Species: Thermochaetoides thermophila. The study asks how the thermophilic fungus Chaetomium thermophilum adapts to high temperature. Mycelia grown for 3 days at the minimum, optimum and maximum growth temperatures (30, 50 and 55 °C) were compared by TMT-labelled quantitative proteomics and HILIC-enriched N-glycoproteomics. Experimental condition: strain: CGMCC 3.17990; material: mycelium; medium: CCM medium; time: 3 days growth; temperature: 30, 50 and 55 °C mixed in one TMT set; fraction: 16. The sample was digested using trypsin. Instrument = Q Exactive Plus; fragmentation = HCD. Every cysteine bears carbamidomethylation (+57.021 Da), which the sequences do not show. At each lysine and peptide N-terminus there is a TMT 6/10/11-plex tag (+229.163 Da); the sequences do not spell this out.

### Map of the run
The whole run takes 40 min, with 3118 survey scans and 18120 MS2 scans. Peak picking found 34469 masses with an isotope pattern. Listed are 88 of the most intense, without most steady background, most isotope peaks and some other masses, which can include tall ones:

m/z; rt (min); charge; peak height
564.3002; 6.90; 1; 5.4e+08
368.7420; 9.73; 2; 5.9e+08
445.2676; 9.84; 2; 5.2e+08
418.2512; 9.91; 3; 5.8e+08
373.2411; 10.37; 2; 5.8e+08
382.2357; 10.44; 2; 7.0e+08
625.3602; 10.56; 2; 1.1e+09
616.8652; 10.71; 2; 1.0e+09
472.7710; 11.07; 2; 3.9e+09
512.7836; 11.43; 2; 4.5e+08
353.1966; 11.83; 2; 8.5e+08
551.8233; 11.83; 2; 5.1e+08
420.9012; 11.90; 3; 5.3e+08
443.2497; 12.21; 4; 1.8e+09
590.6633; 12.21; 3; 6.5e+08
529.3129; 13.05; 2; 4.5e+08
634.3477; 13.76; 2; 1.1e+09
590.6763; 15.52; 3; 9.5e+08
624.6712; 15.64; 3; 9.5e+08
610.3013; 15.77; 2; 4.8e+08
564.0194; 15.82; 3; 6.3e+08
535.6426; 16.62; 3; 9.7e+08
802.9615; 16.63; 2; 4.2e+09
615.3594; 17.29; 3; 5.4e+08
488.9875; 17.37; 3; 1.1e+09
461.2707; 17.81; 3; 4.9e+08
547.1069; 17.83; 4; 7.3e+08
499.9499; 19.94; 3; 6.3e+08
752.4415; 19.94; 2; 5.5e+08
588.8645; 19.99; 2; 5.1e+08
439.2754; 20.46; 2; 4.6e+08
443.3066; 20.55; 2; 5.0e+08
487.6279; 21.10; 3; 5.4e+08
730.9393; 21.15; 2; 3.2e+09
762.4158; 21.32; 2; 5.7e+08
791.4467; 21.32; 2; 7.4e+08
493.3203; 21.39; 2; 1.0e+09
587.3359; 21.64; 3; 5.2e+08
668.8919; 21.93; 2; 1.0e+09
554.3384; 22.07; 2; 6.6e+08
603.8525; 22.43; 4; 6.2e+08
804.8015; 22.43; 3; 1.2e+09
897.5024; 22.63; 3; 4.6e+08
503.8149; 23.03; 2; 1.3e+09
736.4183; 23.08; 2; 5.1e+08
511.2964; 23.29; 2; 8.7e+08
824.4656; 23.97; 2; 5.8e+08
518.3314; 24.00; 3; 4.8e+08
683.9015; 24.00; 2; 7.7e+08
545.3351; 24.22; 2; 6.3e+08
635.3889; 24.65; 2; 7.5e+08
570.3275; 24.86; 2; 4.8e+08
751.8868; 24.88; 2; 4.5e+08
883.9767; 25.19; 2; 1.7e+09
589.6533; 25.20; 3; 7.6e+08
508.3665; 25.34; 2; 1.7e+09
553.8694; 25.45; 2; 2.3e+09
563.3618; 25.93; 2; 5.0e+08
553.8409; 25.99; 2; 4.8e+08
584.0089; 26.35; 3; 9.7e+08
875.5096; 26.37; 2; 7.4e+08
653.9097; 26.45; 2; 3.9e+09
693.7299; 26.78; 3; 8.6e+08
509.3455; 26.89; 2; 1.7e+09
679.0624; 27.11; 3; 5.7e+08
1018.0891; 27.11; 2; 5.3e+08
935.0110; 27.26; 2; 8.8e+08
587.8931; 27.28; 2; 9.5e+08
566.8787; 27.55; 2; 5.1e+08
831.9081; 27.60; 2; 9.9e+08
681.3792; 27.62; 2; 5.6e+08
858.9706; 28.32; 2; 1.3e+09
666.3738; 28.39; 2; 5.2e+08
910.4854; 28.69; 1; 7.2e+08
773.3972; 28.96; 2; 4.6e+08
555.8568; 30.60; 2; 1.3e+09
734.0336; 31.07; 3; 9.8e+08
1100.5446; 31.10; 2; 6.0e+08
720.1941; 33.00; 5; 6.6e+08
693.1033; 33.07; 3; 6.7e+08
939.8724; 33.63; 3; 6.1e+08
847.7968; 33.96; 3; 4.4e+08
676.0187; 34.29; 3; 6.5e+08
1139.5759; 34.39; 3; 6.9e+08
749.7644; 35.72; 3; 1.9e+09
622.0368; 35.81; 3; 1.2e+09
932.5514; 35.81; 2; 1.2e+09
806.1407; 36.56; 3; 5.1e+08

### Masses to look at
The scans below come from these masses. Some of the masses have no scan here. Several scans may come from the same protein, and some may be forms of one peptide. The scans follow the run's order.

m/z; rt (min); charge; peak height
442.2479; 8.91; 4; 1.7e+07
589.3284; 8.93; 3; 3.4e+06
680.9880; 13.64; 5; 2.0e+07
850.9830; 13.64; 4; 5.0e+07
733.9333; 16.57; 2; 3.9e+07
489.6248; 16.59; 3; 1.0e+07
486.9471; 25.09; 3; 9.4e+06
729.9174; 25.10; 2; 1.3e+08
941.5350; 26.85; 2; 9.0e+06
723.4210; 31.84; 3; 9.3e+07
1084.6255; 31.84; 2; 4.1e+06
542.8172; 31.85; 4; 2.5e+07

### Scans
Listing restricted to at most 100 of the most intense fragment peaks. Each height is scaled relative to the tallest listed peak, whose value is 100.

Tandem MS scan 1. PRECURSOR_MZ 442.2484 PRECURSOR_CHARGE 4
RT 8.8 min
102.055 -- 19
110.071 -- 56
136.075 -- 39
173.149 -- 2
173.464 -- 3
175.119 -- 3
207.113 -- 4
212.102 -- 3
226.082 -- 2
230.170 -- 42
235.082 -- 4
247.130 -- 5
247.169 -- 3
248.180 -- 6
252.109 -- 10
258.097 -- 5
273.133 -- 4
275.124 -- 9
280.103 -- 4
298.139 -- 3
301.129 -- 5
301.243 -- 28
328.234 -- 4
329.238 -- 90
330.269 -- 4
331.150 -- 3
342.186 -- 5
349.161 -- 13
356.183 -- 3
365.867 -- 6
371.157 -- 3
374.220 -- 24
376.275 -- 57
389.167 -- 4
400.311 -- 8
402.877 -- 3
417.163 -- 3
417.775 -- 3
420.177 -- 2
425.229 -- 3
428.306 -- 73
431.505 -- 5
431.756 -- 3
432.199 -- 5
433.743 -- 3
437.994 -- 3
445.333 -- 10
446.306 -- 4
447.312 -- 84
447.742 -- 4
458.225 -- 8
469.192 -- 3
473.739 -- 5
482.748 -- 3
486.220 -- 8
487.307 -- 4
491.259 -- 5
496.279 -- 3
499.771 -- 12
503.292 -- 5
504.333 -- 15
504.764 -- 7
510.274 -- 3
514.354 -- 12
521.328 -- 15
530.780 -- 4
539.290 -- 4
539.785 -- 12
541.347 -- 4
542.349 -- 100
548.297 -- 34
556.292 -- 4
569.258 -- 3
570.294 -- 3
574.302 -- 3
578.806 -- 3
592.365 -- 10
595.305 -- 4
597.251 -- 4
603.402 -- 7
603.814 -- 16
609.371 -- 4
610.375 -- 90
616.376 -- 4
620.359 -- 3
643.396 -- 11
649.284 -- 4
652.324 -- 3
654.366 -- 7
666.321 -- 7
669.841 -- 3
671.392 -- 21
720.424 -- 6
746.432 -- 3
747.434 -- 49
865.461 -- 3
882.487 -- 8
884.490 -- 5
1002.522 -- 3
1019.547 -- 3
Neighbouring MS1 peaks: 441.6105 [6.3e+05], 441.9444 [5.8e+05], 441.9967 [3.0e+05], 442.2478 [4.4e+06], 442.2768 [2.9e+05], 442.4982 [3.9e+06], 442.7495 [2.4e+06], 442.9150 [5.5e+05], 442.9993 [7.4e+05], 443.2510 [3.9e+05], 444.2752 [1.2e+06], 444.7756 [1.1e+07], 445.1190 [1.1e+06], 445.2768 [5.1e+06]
Fragment assignments: 376.275 -> y1 +K | 447.312 -> y2 +A | 610.375 -> y3 +Y | 747.434 -> y4 +H | 374.220 -> y4²⁺ | 884.490 -> y5 +H | 499.771 -> y6²⁺ +N | 548.297 -> y7²⁺ +P | 365.867 -> y7³⁺ | 669.841 -> y9²⁺ +NE | 329.238 -> b1 +V | 428.306 -> b2 +V | 542.349 -> b3 +N | 671.392 -> b4 +E | 882.487 -> b6 +PN | 1019.547 -> b7 +H | 510.274 -> b7²⁺ | 578.806 -> b8²⁺ +H | 592.365 -> y3-H2O | 491.259 -> y6-NH3²⁺ | 539.785 -> y7-NH3²⁺ | 603.814 -> y8-H2O²⁺ | 654.366 -> b4-NH3 | 865.461 -> b6-NH3 | 1002.522 -> b7-NH3 | 570.294 -> b8-NH3²⁺ | 301.243 -> a1 | 400.311 -> a2 | 514.354 -> a3 | 643.396 -> a4 | 437.994 -> p-NH3⁴⁺ | 212.102 -> internal PN | 247.130 -> internal HH-CO | 252.109 -> internal NH | 273.133 -> internal HY-CO | 275.124 -> internal HH | 301.129 -> internal HY | 349.161 -> internal PNH | 389.167 -> internal NHH | 486.220 -> internal PNHH | 649.284 -> internal PNHHY | 102.055 -> imm(E) | 110.071 -> imm(H) | 136.075 -> imm(Y) | 230.170 -> tag ion
Top candidate: VVNEPNHHYAK (confidence 0.99)

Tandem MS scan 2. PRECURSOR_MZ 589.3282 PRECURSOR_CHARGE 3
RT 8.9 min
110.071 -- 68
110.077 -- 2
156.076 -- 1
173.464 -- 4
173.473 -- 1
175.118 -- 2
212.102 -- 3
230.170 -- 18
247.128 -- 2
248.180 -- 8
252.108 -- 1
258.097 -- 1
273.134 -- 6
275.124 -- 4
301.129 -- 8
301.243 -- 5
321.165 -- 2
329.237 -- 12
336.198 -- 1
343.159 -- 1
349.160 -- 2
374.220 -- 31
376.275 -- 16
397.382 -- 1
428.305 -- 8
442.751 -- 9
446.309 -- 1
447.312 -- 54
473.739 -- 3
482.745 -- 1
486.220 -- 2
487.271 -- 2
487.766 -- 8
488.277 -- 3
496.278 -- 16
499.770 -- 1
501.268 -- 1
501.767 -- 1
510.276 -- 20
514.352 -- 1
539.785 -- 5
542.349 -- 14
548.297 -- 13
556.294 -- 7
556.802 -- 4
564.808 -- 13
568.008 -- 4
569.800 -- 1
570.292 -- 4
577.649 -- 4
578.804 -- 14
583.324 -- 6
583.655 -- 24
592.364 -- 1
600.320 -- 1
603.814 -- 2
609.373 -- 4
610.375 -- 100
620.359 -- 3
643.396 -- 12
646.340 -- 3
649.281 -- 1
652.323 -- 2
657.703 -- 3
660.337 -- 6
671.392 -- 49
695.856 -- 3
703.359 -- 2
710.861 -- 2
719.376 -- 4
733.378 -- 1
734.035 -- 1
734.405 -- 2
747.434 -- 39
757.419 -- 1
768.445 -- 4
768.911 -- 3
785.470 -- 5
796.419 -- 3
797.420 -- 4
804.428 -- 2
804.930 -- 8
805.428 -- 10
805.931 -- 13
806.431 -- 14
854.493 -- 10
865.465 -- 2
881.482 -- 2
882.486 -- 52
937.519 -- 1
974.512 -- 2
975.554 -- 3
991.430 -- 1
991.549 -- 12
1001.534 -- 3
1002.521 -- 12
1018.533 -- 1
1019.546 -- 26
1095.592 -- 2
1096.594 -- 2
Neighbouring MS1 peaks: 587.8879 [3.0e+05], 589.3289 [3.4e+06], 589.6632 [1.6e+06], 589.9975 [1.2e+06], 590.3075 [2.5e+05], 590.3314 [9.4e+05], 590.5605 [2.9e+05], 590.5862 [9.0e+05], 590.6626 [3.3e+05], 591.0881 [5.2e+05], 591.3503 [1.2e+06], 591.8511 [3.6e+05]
The same neutral mass as scan 1, at another charge and at about the same time. Recurring here: scan 1's b8²⁺, y1, y2, y3, y4, y4²⁺, y6²⁺ and y7²⁺.
Fragment assignments: 376.275 -> y1 +K | 447.312 -> y2 +A | 610.375 -> y3 +Y | 747.434 -> y4 +H | 374.220 -> y4²⁺ | 442.751 -> y5²⁺ +H | 499.770 -> y6²⁺ +N | 1095.592 -> y7 +P | 548.297 -> y7²⁺ | 719.376 -> y10²⁺ +VNE | 329.237 -> b1 +V | 428.305 -> b2 +V | 542.349 -> b3 +N | 671.392 -> b4 +E | 768.445 -> b5 +P | 882.486 -> b6 +N | 1019.546 -> b7 +H | 510.276 -> b7²⁺ | 578.804 -> b8²⁺ +H | 660.337 -> b9²⁺ +Y | 695.856 -> b10²⁺ +A | 592.364 -> y3-H2O | 539.785 -> y7-NH3²⁺ | 603.814 -> y8-H2O²⁺ | 710.861 -> y10-NH3²⁺ | 865.465 -> b6-NH3 | 1001.534 -> b7-H2O | 1002.521 -> b7-NH3 | 501.268 -> b7-H2O²⁺ | 501.767 -> b7-NH3²⁺ | 569.800 -> b8-H2O²⁺ | 570.292 -> b8-NH3²⁺ | 301.243 -> a1 | 514.352 -> a3 | 643.396 -> a4 | 854.493 -> a6 | 991.549 -> a7 | 583.324 -> p-H2O³⁺ | 583.655 -> p-NH3³⁺ | 212.102 -> internal PN | 247.128 -> internal HH-CO | 252.108 -> internal NH | 273.134 -> internal HY-CO | 275.124 -> internal HH | 301.129 -> internal HY | 343.159 -> internal VNE | 349.160 -> internal PNH | 486.220 -> internal PNHH | 649.281 -> internal PNHHY | 110.071 -> imm(H) | 230.170 -> tag ion | 1096.594 -> y7 isotope
Top candidate: VVNEPNHHYAK (confidence 0.99)

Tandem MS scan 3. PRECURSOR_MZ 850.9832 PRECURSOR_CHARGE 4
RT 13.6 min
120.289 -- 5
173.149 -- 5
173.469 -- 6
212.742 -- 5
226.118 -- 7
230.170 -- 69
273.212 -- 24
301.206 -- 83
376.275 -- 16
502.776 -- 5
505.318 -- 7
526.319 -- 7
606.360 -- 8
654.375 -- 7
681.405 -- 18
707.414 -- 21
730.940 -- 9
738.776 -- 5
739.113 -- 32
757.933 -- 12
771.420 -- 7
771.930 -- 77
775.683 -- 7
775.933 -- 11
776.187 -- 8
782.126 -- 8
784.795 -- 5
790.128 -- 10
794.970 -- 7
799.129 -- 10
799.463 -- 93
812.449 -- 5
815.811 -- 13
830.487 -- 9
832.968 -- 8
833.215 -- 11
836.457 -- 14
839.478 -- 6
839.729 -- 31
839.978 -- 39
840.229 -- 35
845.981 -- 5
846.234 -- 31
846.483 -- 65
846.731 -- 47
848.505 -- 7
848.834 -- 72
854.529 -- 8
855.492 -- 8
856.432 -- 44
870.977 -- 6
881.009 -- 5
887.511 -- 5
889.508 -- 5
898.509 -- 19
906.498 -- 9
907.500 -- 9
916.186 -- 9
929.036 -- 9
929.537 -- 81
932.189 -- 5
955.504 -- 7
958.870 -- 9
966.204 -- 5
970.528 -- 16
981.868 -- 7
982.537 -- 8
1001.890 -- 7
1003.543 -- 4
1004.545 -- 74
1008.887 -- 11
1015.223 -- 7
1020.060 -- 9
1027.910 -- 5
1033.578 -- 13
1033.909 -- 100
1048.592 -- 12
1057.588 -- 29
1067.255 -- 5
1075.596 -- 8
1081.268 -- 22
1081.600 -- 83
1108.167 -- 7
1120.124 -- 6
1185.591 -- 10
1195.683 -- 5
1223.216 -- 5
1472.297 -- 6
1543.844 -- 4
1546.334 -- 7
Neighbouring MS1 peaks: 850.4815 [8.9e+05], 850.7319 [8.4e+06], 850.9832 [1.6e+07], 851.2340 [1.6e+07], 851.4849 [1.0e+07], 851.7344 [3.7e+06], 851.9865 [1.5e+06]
Fragment assignments: 376.275 -> y1 +K | 505.318 -> y2 +E | 606.360 -> y3 +T | 707.414 -> y4 +T | 836.457 -> y5 +E | 907.500 -> y6 +A | 1004.545 -> y7 +P | 502.776 -> y7²⁺ | 681.405 -> y8²⁺ +K | 730.940 -> y9²⁺ +V | 794.970 -> y10²⁺ +Q | 830.487 -> y11²⁺ +A | 881.009 -> y12²⁺ +T | 929.537 -> y13²⁺ +P | 1108.167 -> y14²⁺ +K | 739.113 -> y14³⁺ | 782.126 -> y15³⁺ +E | 1223.216 -> y16²⁺ +T | 815.811 -> y16³⁺ | 848.834 -> y17³⁺ +V | 916.186 -> y19³⁺ +SD | 958.870 -> y20³⁺ +Q | 1033.909 -> y22³⁺ +PQ | 775.683 -> y22⁴⁺ | 301.206 -> b1 +A | 526.319 -> b3 +PQ | 654.375 -> b4 +Q | 856.432 -> b6 +SD | 955.504 -> b7 +V | 1185.591 -> b9 +TE | 771.930 -> b10²⁺ +K | 870.977 -> b12²⁺ +PT | 906.498 -> b13²⁺ +A | 970.528 -> b14²⁺ +Q | 1020.060 -> b15²⁺ +V | 799.463 -> b16³⁺ +K | 855.492 -> b18³⁺ +PA | 898.509 -> b19³⁺ +E | 932.189 -> b20³⁺ +T | 1008.887 -> b22³⁺ +TE | 273.212 -> a1 | 846.234 -> p-H2O⁴⁺ | 846.483 -> p-NH3⁴⁺ | 226.118 -> internal PQ | 854.529 -> internal PTAQVK | 230.170 -> tag ion | 775.933 -> y22⁴⁺ isotope | 776.187 -> y22⁴⁺ 2nd isotope | 846.731 -> p-NH3⁴⁺ isotope
Top candidate: APQQSDVTEKPTAQVKPAETTEK at M+1 (confidence 0.99)

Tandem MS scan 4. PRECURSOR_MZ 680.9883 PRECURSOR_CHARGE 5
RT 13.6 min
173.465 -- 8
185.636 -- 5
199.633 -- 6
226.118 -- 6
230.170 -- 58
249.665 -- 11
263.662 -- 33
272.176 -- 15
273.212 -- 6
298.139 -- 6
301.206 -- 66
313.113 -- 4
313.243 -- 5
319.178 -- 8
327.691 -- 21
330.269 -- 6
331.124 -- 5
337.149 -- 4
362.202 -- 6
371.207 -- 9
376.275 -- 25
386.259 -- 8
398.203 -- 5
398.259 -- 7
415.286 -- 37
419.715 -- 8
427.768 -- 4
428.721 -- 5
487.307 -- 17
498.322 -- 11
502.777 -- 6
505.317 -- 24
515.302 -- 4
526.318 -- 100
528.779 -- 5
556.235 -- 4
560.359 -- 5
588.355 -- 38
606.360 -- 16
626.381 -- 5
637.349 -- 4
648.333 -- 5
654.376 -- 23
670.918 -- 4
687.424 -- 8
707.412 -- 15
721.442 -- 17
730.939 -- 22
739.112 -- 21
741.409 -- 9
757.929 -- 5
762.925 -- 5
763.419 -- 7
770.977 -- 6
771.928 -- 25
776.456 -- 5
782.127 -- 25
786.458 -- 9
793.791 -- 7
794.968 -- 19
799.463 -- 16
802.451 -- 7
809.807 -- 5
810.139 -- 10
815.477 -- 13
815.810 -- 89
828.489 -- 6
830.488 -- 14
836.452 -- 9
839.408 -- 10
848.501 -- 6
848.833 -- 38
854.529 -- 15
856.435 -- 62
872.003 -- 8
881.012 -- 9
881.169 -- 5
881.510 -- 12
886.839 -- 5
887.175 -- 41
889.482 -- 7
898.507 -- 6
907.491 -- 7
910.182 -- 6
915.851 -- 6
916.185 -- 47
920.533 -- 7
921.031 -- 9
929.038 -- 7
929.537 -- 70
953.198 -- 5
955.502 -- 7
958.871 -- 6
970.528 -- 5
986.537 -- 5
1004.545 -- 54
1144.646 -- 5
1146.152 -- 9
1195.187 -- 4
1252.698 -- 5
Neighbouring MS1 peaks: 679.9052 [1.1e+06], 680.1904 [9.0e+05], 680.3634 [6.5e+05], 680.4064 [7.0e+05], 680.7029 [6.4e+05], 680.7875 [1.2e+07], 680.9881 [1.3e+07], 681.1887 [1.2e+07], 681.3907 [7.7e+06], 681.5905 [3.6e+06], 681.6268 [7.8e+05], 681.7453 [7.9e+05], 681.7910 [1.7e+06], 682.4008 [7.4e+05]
Fragment assignments: 376.275 -> y1 +K | 505.317 -> y2 +E | 606.360 -> y3 +T | 707.412 -> y4 +T | 836.452 -> y5 +E | 907.491 -> y6 +A | 1004.545 -> y7 +P | 502.777 -> y7²⁺ | 730.939 -> y9²⁺ +VK | 794.968 -> y10²⁺ +Q | 830.488 -> y11²⁺ +A | 881.012 -> y12²⁺ +T | 929.537 -> y13²⁺ +P | 739.112 -> y14³⁺ +K | 782.127 -> y15³⁺ +E | 815.810 -> y16³⁺ +T | 848.833 -> y17³⁺ +V | 887.175 -> y18³⁺ +D | 916.185 -> y19³⁺ +S | 958.871 -> y20³⁺ +Q | 301.206 -> b1 +A | 398.259 -> b2 +P | 526.318 -> b3 +Q | 654.376 -> b4 +Q | 741.409 -> b5 +S | 856.435 -> b6 +D | 955.502 -> b7 +V | 771.928 -> b10²⁺ +TEK | 970.528 -> b14²⁺ | 799.463 -> b16³⁺ +VK | 898.507 -> b19³⁺ +PAE | 487.307 -> y2-H2O | 588.355 -> y3-H2O | 889.482 -> y6-H2O | 986.537 -> y7-H2O | 786.458 -> y10-NH3²⁺ | 872.003 -> y12-H2O²⁺ | 920.533 -> y13-H2O²⁺ | 921.031 -> y13-NH3²⁺ | 637.349 -> b4-NH3 | 839.408 -> b6-NH3 | 762.925 -> b10-H2O²⁺ | 763.419 -> b10-NH3²⁺ | 273.212 -> a1 | 498.322 -> a3 | 626.381 -> a4 | 226.118 -> internal PQ | 298.139 -> internal PAE | 313.113 -> internal QSD-H2O | 331.124 -> internal QSD | 398.203 -> internal PTAQ | 556.235 -> internal PQQSD | 687.424 -> internal VTEK | 854.529 -> internal PTAQVK | 230.170 -> tag ion | 881.510 -> y12²⁺ isotope
Top candidate: APQQSDVTEKPTAQVKPAETTEK at M+1 (confidence 0.99)

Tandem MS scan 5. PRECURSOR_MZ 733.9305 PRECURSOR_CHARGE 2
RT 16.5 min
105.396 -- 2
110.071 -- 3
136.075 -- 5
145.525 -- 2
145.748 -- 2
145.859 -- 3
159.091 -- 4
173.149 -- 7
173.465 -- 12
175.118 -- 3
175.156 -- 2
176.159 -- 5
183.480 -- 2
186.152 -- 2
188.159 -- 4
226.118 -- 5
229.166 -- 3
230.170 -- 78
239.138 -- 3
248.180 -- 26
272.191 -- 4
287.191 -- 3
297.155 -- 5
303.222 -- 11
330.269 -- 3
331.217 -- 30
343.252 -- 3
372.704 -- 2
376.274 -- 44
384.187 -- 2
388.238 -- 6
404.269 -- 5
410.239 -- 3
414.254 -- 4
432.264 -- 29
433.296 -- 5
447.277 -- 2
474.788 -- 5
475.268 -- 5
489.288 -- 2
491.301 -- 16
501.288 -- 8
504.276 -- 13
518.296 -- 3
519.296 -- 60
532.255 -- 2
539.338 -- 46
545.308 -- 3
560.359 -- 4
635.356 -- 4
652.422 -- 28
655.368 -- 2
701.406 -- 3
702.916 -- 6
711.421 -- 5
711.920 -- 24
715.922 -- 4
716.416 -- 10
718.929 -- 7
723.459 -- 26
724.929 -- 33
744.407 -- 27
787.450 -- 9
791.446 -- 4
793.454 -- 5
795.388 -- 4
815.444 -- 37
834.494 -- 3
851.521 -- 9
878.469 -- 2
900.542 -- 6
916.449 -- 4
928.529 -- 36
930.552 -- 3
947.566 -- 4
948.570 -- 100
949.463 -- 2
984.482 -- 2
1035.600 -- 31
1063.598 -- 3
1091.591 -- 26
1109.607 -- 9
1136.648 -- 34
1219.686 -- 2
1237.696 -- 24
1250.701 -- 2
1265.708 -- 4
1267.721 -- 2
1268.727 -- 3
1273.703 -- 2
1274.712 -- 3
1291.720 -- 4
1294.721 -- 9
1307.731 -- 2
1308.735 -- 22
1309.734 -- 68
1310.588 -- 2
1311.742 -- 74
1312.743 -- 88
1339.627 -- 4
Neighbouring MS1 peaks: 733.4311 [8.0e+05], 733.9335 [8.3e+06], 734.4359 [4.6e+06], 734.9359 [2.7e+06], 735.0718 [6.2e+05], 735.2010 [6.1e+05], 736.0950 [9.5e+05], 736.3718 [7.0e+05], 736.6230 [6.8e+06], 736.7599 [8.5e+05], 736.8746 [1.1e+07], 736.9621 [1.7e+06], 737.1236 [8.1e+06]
Fragment assignments: 376.274 -> y1 +K | 539.338 -> y2 +Y | 652.422 -> y3 +L | 723.459 -> y4 +A | 851.521 -> y5 +Q | 948.570 -> y6 +P | 474.788 -> y6²⁺ | 1035.600 -> y7 +S | 1136.648 -> y8 +T | 331.217 -> b1 +T | 432.264 -> b2 +T | 519.296 -> b3 +S | 744.407 -> b5 +PQ | 815.444 -> b6 +A | 928.529 -> b7 +L | 1091.591 -> b8 +Y | 834.494 -> y5-NH3 | 414.254 -> b2-H2O | 501.288 -> b3-H2O | 303.222 -> a1 | 404.269 -> a2 | 491.301 -> a3 | 716.416 -> a5 | 787.450 -> a6 | 1063.598 -> a8 | 724.929 -> p-H2O²⁺ | 226.118 -> internal PQ | 297.155 -> internal PQA | 384.187 -> internal SPQA | 410.239 -> internal PQAL | 136.075 -> imm(Y) | 230.170 -> tag ion
Top candidate: TTSPQALYK (confidence 0.99)

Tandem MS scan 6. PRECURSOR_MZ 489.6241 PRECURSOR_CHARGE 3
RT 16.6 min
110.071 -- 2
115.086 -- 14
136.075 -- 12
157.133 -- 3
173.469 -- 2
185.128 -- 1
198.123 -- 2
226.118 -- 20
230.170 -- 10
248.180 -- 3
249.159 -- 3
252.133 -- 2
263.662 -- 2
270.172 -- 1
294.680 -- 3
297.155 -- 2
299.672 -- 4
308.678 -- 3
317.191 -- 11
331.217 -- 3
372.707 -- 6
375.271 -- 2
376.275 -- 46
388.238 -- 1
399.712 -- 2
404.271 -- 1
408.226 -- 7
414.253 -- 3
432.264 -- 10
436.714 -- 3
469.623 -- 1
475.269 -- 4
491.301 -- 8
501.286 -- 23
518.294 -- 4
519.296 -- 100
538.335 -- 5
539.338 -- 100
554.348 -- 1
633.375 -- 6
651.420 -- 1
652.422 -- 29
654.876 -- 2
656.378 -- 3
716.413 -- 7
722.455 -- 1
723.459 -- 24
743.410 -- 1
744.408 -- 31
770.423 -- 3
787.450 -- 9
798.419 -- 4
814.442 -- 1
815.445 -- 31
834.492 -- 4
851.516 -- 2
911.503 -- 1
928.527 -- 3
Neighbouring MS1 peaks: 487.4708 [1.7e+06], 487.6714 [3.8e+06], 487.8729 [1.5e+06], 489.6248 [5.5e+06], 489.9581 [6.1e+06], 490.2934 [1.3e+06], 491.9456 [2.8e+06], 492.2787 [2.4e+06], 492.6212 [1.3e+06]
The same neutral mass as scan 5, in a different charge state and at about the same time. The peaks in common include that scan's b5, b6, b7, y1, y2, y3, y4 and y5.
Fragment assignments: 376.275 -> y1 +K | 539.338 -> y2 +Y | 270.172 -> y2²⁺ | 652.422 -> y3 +L | 723.459 -> y4 +A | 851.516 -> y5 +Q | 331.217 -> b1 +T | 432.264 -> b2 +T | 519.296 -> b3 +S | 744.408 -> b5 +PQ | 815.445 -> b6 +A | 928.527 -> b7 +L | 834.492 -> y5-NH3 | 414.253 -> b2-H2O | 501.286 -> b3-H2O | 798.419 -> b6-NH3 | 911.503 -> b7-NH3 | 404.271 -> a2 | 491.301 -> a3 | 716.413 -> a5 | 787.450 -> a6 | 157.133 -> internal AL-CO | 185.128 -> internal AL | 198.123 -> internal PQ-CO | 226.118 -> internal PQ | 297.155 -> internal PQA | 136.075 -> imm(Y) | 230.170 -> tag ion
Top candidate: TTSPQALYK (confidence 0.99)

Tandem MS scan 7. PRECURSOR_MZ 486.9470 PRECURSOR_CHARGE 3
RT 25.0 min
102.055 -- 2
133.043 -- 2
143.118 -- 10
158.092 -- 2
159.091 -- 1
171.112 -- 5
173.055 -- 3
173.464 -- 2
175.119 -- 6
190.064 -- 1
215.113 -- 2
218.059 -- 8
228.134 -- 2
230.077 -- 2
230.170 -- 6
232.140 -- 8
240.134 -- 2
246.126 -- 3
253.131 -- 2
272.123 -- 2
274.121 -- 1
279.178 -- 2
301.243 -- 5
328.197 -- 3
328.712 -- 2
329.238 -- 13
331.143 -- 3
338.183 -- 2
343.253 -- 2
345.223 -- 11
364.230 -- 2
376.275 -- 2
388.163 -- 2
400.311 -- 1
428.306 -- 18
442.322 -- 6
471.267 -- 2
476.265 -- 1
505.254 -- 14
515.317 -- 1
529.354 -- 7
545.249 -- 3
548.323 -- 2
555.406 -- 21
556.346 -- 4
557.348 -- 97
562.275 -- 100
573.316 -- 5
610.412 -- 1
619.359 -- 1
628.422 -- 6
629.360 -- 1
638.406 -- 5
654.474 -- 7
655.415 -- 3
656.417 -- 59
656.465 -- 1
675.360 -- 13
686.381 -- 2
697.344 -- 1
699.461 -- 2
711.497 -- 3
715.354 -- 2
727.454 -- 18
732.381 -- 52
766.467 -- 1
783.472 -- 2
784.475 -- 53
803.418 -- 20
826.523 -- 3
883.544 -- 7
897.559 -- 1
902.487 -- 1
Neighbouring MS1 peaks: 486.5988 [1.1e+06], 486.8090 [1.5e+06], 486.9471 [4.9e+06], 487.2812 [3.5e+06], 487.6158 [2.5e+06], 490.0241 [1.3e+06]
Fragment assignments: 175.119 -> y1 +R | 232.140 -> y2 +G | 345.223 -> y3 +I | 505.254 -> y4 +C | 253.131 -> y4²⁺ | 562.275 -> y5 +G | 675.360 -> y6 +L | 338.183 -> y6²⁺ | 732.381 -> y7 +G | 803.418 -> y8 +A | 902.487 -> y9 +V | 329.238 -> b1 +V | 428.306 -> b2 +V | 557.348 -> b3 +E | 656.417 -> b4 +V | 727.454 -> b5 +A | 784.475 -> b6 +G | 897.559 -> b7 +L | 158.092 -> y1-NH3 | 215.113 -> y2-NH3 | 328.197 -> y3-NH3 | 545.249 -> y5-NH3 | 715.354 -> y7-NH3 | 638.406 -> b4-H2O | 766.467 -> b6-H2O | 301.243 -> a1 | 400.311 -> a2 | 529.354 -> a3 | 628.422 -> a4 | 699.461 -> a5 | 143.118 -> internal VA-CO | 171.112 -> internal VA | 190.064 -> internal GC-CO | 218.059 -> internal GC | 228.134 -> internal VAG | 246.126 -> internal CI-CO | 274.121 -> internal CI | 331.143 -> internal LGC | 388.163 -> internal GLGC | 102.055 -> imm(E) | 133.043 -> imm(C(cam)) | 230.170 -> tag ion
Top candidate: VVEVAGLGCIGR (confidence 0.99)

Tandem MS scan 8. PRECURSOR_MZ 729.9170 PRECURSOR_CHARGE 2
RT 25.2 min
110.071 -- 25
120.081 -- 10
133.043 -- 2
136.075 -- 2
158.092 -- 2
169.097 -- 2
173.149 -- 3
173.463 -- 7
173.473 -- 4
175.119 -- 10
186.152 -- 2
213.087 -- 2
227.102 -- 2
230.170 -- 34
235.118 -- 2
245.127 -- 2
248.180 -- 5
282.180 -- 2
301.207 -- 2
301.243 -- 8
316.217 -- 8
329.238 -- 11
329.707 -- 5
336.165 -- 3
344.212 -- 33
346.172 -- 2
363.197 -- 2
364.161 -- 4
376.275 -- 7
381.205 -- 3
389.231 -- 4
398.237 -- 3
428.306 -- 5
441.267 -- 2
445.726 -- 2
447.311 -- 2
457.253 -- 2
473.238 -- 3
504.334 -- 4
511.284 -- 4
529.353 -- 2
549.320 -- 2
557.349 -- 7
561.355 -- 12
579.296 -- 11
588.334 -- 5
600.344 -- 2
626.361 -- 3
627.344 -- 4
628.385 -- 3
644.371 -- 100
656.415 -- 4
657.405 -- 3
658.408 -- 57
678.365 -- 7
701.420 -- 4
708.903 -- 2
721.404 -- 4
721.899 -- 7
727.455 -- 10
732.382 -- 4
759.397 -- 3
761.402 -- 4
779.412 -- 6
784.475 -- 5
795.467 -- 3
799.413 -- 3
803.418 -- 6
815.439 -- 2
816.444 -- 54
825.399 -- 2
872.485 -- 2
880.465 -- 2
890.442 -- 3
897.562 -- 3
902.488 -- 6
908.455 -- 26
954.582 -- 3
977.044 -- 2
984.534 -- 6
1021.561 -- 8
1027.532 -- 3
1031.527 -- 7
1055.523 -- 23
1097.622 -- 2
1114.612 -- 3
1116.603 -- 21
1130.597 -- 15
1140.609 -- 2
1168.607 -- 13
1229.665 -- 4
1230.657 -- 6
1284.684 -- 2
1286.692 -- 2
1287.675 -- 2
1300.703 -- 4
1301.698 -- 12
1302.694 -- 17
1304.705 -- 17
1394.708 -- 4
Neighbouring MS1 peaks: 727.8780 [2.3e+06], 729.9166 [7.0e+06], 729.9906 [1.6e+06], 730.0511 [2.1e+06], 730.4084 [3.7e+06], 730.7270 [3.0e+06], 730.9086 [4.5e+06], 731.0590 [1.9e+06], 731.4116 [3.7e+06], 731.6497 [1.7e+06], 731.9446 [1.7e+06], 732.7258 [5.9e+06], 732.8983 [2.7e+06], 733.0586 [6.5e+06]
Same neutral mass as scan 7, in a different charge state and at about the same time. Shared peaks include that scan's b4, b5, b6, b7, y1, y7, y8 and y9.
Fragment assignments: 175.119 -> y1 +R | 732.382 -> y7 | 803.418 -> y8 +A | 902.488 -> y9 +V | 1031.527 -> y10 +E | 1130.597 -> y11 +V | 329.238 -> b1 +V | 428.306 -> b2 +V | 557.349 -> b3 +E | 656.415 -> b4 +V | 727.455 -> b5 +A | 784.475 -> b6 +G | 897.562 -> b7 +L | 954.582 -> b8 +G | 1114.612 -> b9 +C | 158.092 -> y1-NH3 | 301.243 -> a1 | 529.353 -> a3 | 721.404 -> p-NH3²⁺ | 133.043 -> imm(C(cam)) | 230.170 -> tag ion
Top candidate: VVEVAGLGCIGR (confidence 0.90)
Probable second peptide in the scan: AYDVTEFLPEHPGGAK (3+, m/z 730.39): 376.275 -> y1 | 447.311 -> y2 | 504.334 -> y3 | 561.355 -> y4 | 579.296 -> b3 | 658.408 -> y5 | 678.365 -> b4 | 779.412 -> b5 | 795.467 -> y6 | 908.455 -> b6 | 1021.561 -> y8 | 1055.523 -> b7 | 1168.607 -> b8 | 1394.708 -> b10

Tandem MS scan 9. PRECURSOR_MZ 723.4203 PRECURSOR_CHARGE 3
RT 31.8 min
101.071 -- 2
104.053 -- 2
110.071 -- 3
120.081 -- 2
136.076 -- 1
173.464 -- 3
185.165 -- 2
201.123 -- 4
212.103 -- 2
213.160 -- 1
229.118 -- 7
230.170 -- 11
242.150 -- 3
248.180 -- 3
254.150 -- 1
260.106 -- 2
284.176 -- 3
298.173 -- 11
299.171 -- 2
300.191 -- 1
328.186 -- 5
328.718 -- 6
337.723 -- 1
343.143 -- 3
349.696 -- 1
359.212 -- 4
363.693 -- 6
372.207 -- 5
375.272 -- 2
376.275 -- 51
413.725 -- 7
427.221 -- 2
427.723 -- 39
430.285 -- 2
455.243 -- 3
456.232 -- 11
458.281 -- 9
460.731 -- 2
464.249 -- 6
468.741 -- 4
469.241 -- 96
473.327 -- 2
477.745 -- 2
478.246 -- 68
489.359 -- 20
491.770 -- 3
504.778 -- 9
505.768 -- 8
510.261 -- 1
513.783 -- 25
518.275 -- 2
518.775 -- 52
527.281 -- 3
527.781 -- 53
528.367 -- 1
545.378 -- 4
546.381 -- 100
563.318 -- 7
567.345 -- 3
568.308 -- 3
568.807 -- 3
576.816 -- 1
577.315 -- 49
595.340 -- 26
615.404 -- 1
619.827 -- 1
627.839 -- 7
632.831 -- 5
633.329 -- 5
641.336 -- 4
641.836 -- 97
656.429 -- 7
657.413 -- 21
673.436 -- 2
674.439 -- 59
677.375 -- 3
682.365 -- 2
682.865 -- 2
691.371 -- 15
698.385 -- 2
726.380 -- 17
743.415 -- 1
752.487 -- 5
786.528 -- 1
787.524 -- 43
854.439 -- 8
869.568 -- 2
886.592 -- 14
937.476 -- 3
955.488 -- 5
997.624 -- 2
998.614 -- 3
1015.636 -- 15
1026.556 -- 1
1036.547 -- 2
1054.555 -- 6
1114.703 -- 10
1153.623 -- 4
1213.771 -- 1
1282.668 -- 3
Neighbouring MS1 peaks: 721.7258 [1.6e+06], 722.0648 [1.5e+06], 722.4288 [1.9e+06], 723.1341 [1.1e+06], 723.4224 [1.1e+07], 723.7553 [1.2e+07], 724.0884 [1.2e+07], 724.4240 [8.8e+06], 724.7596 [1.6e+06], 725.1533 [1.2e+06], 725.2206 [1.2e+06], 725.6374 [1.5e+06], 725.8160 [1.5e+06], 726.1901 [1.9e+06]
Fragment assignments: 376.275 -> y1 +K | 489.359 -> y2 +I | 546.381 -> y3 +G | 674.439 -> y4 +Q | 337.723 -> y4²⁺ | 787.524 -> y5 +L | 886.592 -> y6 +V | 1015.636 -> y7 +E | 1114.703 -> y8 +V | 1213.771 -> y9 +V | 359.212 -> b1 +E | 458.281 -> b2 +V | 595.340 -> b3 +H | 298.173 -> b3²⁺ | 726.380 -> b4 +M | 363.693 -> b4²⁺ | 854.439 -> b5 +Q | 427.723 -> b5²⁺ | 955.488 -> b6 +T | 478.246 -> b6²⁺ | 1054.555 -> b7 +V | 527.781 -> b7²⁺ | 1153.623 -> b8 +V | 577.315 -> b8²⁺ | 1282.668 -> b9 +E | 641.836 -> b9²⁺ | 691.371 -> b10²⁺ +V | 528.367 -> y3-H2O | 656.429 -> y4-H2O | 657.413 -> y4-NH3 | 869.568 -> y6-NH3 | 997.624 -> y7-H2O | 998.614 -> y7-NH3 | 937.476 -> b6-H2O | 469.241 -> b6-H2O²⁺ | 1036.547 -> b7-H2O | 518.775 -> b7-H2O²⁺ | 568.308 -> b8-H2O²⁺ | 568.807 -> b8-NH3²⁺ | 632.831 -> b9-H2O²⁺ | 633.329 -> b9-NH3²⁺ | 682.365 -> b10-H2O²⁺ | 430.285 -> a2 | 567.345 -> a3 | 698.385 -> a4 | 1026.556 -> a7 | 185.165 -> internal VL-CO | 201.123 -> internal TV | 213.160 -> internal VL | 229.118 -> internal VE | 242.150 -> internal LQ | 260.106 -> internal MQ | 299.171 -> internal LQG | 300.191 -> internal TVV | 328.186 -> internal VVE | 101.071 -> imm(Q) | 104.053 -> imm(M) | 110.071 -> imm(H) | 230.170 -> tag ion | 682.865 -> b10-H2O²⁺ isotope
Top candidate: EVHMQTVVEVLQGIK (confidence 0.99)

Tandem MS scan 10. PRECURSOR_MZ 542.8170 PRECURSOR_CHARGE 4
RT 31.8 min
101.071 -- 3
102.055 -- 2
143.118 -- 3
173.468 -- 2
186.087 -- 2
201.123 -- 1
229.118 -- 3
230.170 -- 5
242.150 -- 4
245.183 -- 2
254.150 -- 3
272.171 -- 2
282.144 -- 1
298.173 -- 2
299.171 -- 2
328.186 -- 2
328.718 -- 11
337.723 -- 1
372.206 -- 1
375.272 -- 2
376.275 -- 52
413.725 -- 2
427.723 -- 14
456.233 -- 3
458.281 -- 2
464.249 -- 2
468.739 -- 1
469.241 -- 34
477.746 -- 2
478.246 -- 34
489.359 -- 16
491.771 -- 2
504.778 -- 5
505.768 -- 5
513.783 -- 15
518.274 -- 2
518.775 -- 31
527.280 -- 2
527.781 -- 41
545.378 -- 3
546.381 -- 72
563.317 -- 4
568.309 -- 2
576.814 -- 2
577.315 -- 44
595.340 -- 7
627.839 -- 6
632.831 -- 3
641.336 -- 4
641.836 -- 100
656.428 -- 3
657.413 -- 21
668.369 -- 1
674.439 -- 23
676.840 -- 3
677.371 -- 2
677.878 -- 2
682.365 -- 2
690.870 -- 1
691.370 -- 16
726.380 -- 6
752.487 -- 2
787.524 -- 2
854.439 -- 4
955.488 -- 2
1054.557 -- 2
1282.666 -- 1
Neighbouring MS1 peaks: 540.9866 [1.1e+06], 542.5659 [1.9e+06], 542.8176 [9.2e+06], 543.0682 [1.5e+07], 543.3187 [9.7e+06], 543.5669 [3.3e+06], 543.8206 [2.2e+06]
The same neutral mass as scan 9, at another charge and at about the same time. Recurring here: that scan's b9²⁺, b10²⁺, y1, y2, y3, y4, y4²⁺ and y5.
Fragment assignments: 376.275 -> y1 +K | 489.359 -> y2 +I | 245.183 -> y2²⁺ | 546.381 -> y3 +G | 674.439 -> y4 +Q | 337.723 -> y4²⁺ | 787.524 -> y5 +L | 458.281 -> b2 +EV | 595.340 -> b3 +H | 298.173 -> b3²⁺ | 726.380 -> b4 +M | 854.439 -> b5 +Q | 427.723 -> b5²⁺ | 955.488 -> b6 +T | 478.246 -> b6²⁺ | 1054.557 -> b7 +V | 527.781 -> b7²⁺ | 577.315 -> b8²⁺ +V | 1282.666 -> b9 +E | 641.836 -> b9²⁺ | 691.370 -> b10²⁺ +V | 656.428 -> y4-H2O | 657.413 -> y4-NH3 | 469.241 -> b6-H2O²⁺ | 518.775 -> b7-H2O²⁺ | 568.309 -> b8-H2O²⁺ | 632.831 -> b9-H2O²⁺ | 682.365 -> b10-H2O²⁺ | 186.087 -> internal QG | 201.123 -> internal TV | 229.118 -> internal VE | 242.150 -> internal LQ | 299.171 -> internal LQG | 328.186 -> internal VVE | 101.071 -> imm(Q) | 102.055 -> imm(E) | 230.170 -> tag ion
Top candidate: EVHMQTVVEVLQGIK (confidence 0.99)

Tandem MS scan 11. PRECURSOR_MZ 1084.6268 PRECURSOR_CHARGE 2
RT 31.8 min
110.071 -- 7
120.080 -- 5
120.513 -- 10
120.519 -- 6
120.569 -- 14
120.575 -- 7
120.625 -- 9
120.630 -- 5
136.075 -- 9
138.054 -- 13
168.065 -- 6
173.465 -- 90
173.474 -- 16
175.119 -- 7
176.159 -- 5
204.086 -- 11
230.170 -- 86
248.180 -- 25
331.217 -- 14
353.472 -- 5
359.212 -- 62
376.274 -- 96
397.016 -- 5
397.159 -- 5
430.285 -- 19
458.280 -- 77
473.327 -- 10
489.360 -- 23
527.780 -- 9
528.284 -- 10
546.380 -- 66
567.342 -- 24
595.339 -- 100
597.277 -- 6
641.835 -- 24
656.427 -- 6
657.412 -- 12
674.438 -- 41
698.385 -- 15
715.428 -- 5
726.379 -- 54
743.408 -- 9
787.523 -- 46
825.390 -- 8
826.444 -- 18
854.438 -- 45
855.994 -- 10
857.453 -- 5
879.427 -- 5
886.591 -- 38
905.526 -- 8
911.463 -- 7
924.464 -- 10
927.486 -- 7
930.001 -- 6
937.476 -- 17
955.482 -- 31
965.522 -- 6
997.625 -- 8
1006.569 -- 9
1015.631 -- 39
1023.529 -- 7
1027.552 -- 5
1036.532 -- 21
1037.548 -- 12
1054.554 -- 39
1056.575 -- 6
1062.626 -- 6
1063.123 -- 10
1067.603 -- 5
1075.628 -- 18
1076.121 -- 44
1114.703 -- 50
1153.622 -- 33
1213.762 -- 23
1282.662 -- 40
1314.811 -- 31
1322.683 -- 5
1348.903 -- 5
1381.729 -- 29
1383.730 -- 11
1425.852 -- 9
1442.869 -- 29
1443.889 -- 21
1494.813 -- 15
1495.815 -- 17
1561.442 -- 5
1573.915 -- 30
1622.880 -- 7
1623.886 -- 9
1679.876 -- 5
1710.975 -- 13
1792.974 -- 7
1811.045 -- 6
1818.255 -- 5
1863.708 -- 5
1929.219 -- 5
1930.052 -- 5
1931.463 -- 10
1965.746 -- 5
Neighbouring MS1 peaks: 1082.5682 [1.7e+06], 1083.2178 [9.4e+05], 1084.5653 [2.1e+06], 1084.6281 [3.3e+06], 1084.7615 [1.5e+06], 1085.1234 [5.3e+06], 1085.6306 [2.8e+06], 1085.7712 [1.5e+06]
The same neutral mass as scan 9, in a different charge state and at about the same time. Recurring here: that scan's y2, y3, y4, y5, y6, y7, y8 and y9.
Fragment assignments: 376.274 -> y1 +K | 489.360 -> y2 +I | 546.380 -> y3 +G | 674.438 -> y4 +Q | 787.523 -> y5 +L | 886.591 -> y6 +V | 1015.631 -> y7 +E | 1114.703 -> y8 +V | 1213.762 -> y9 +V | 1314.811 -> y10 +T | 1442.869 -> y11 +Q | 1573.915 -> y12 +M | 1710.975 -> y13 +H | 855.994 -> y13²⁺ | 905.526 -> y14²⁺ +V | 359.212 -> b1 +E | 458.280 -> b2 +V | 595.339 -> b3 +H | 726.379 -> b4 +M | 854.438 -> b5 +Q | 955.482 -> b6 +T | 1054.554 -> b7 +V | 527.780 -> b7²⁺ | 1153.622 -> b8 +V | 1282.662 -> b9 +E | 641.835 -> b9²⁺ | 1381.729 -> b10 +V | 1494.813 -> b11 +L | 1622.880 -> b12 +Q | 1792.974 -> b14 +GI | 656.427 -> y4-H2O | 657.412 -> y4-NH3 | 997.625 -> y7-H2O | 1425.852 -> y11-NH3 | 937.476 -> b6-H2O | 331.217 -> a1 | 430.285 -> a2 | 567.342 -> a3 | 698.385 -> a4 | 826.444 -> a5 | 927.486 -> a6 | 1075.628 -> p-H2O²⁺ | 1076.121 -> p-NH3²⁺ | 110.071 -> imm(H) | 230.170 -> tag ion | 528.284 -> b7²⁺ isotope | 1495.815 -> b11 isotope | 1623.886 -> b12 isotope
Top candidate: EVHMQTVVEVLQGIK (confidence 0.99)

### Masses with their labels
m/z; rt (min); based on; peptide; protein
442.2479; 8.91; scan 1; VVNEPNHHYAK; L-glutamate gamma-semialdehyde dehydrogenase (G0SEX2)
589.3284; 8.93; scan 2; VVNEPNHHYAK; L-glutamate gamma-semialdehyde dehydrogenase (G0SEX2)
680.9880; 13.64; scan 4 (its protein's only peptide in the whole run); APQQSDVTEKPTAQVKPAETTEK at M+1; Ribosomal protein bL31m N-terminal domain-containing protein (G0SH12) (rests on one peptide)
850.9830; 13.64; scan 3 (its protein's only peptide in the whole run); APQQSDVTEKPTAQVKPAETTEK at M+1; Ribosomal protein bL31m N-terminal domain-containing protein (G0SH12) (rests on one peptide)
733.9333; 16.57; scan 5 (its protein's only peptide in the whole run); TTSPQALYK; Ribosomal protein bL31m N-terminal domain-containing protein (G0SH12) (rests on one peptide)
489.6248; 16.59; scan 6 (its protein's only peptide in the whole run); TTSPQALYK; Ribosomal protein bL31m N-terminal domain-containing protein (G0SH12) (rests on one peptide)
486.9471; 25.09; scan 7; VVEVAGLGCIGR; Actin-related protein 2/3 complex subunit 5 (G0RY60)
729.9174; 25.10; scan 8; VVEVAGLGCIGR; Actin-related protein 2/3 complex subunit 5 (G0RY60)
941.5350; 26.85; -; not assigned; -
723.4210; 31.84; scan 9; EVHMQTVVEVLQGIK; Actin-related protein 2/3 complex subunit 5 (G0RY60)
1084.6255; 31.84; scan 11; EVHMQTVVEVLQGIK; Actin-related protein 2/3 complex subunit 5 (G0RY60)
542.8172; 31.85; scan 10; EVHMQTVVEVLQGIK; Actin-related protein 2/3 complex subunit 5 (G0RY60)

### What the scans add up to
- Scans 3, 4, 5 and 6: 2 peptides of Ribosomal protein bL31m N-terminal domain-containing protein (CTHT_0068300, G0SH12, Chaetomium thermophilum). These scans cover residues 87-95 and 171-193 of its 252 residues.
- Scans 7, 8, 9, 10 and 11: 2 peptides of Actin-related protein 2/3 complex subunit 5 (CTHT_0005540, G0RY60, Chaetomium thermophilum). These scans cover residues 90-104 and 187-198 of its 206 residues.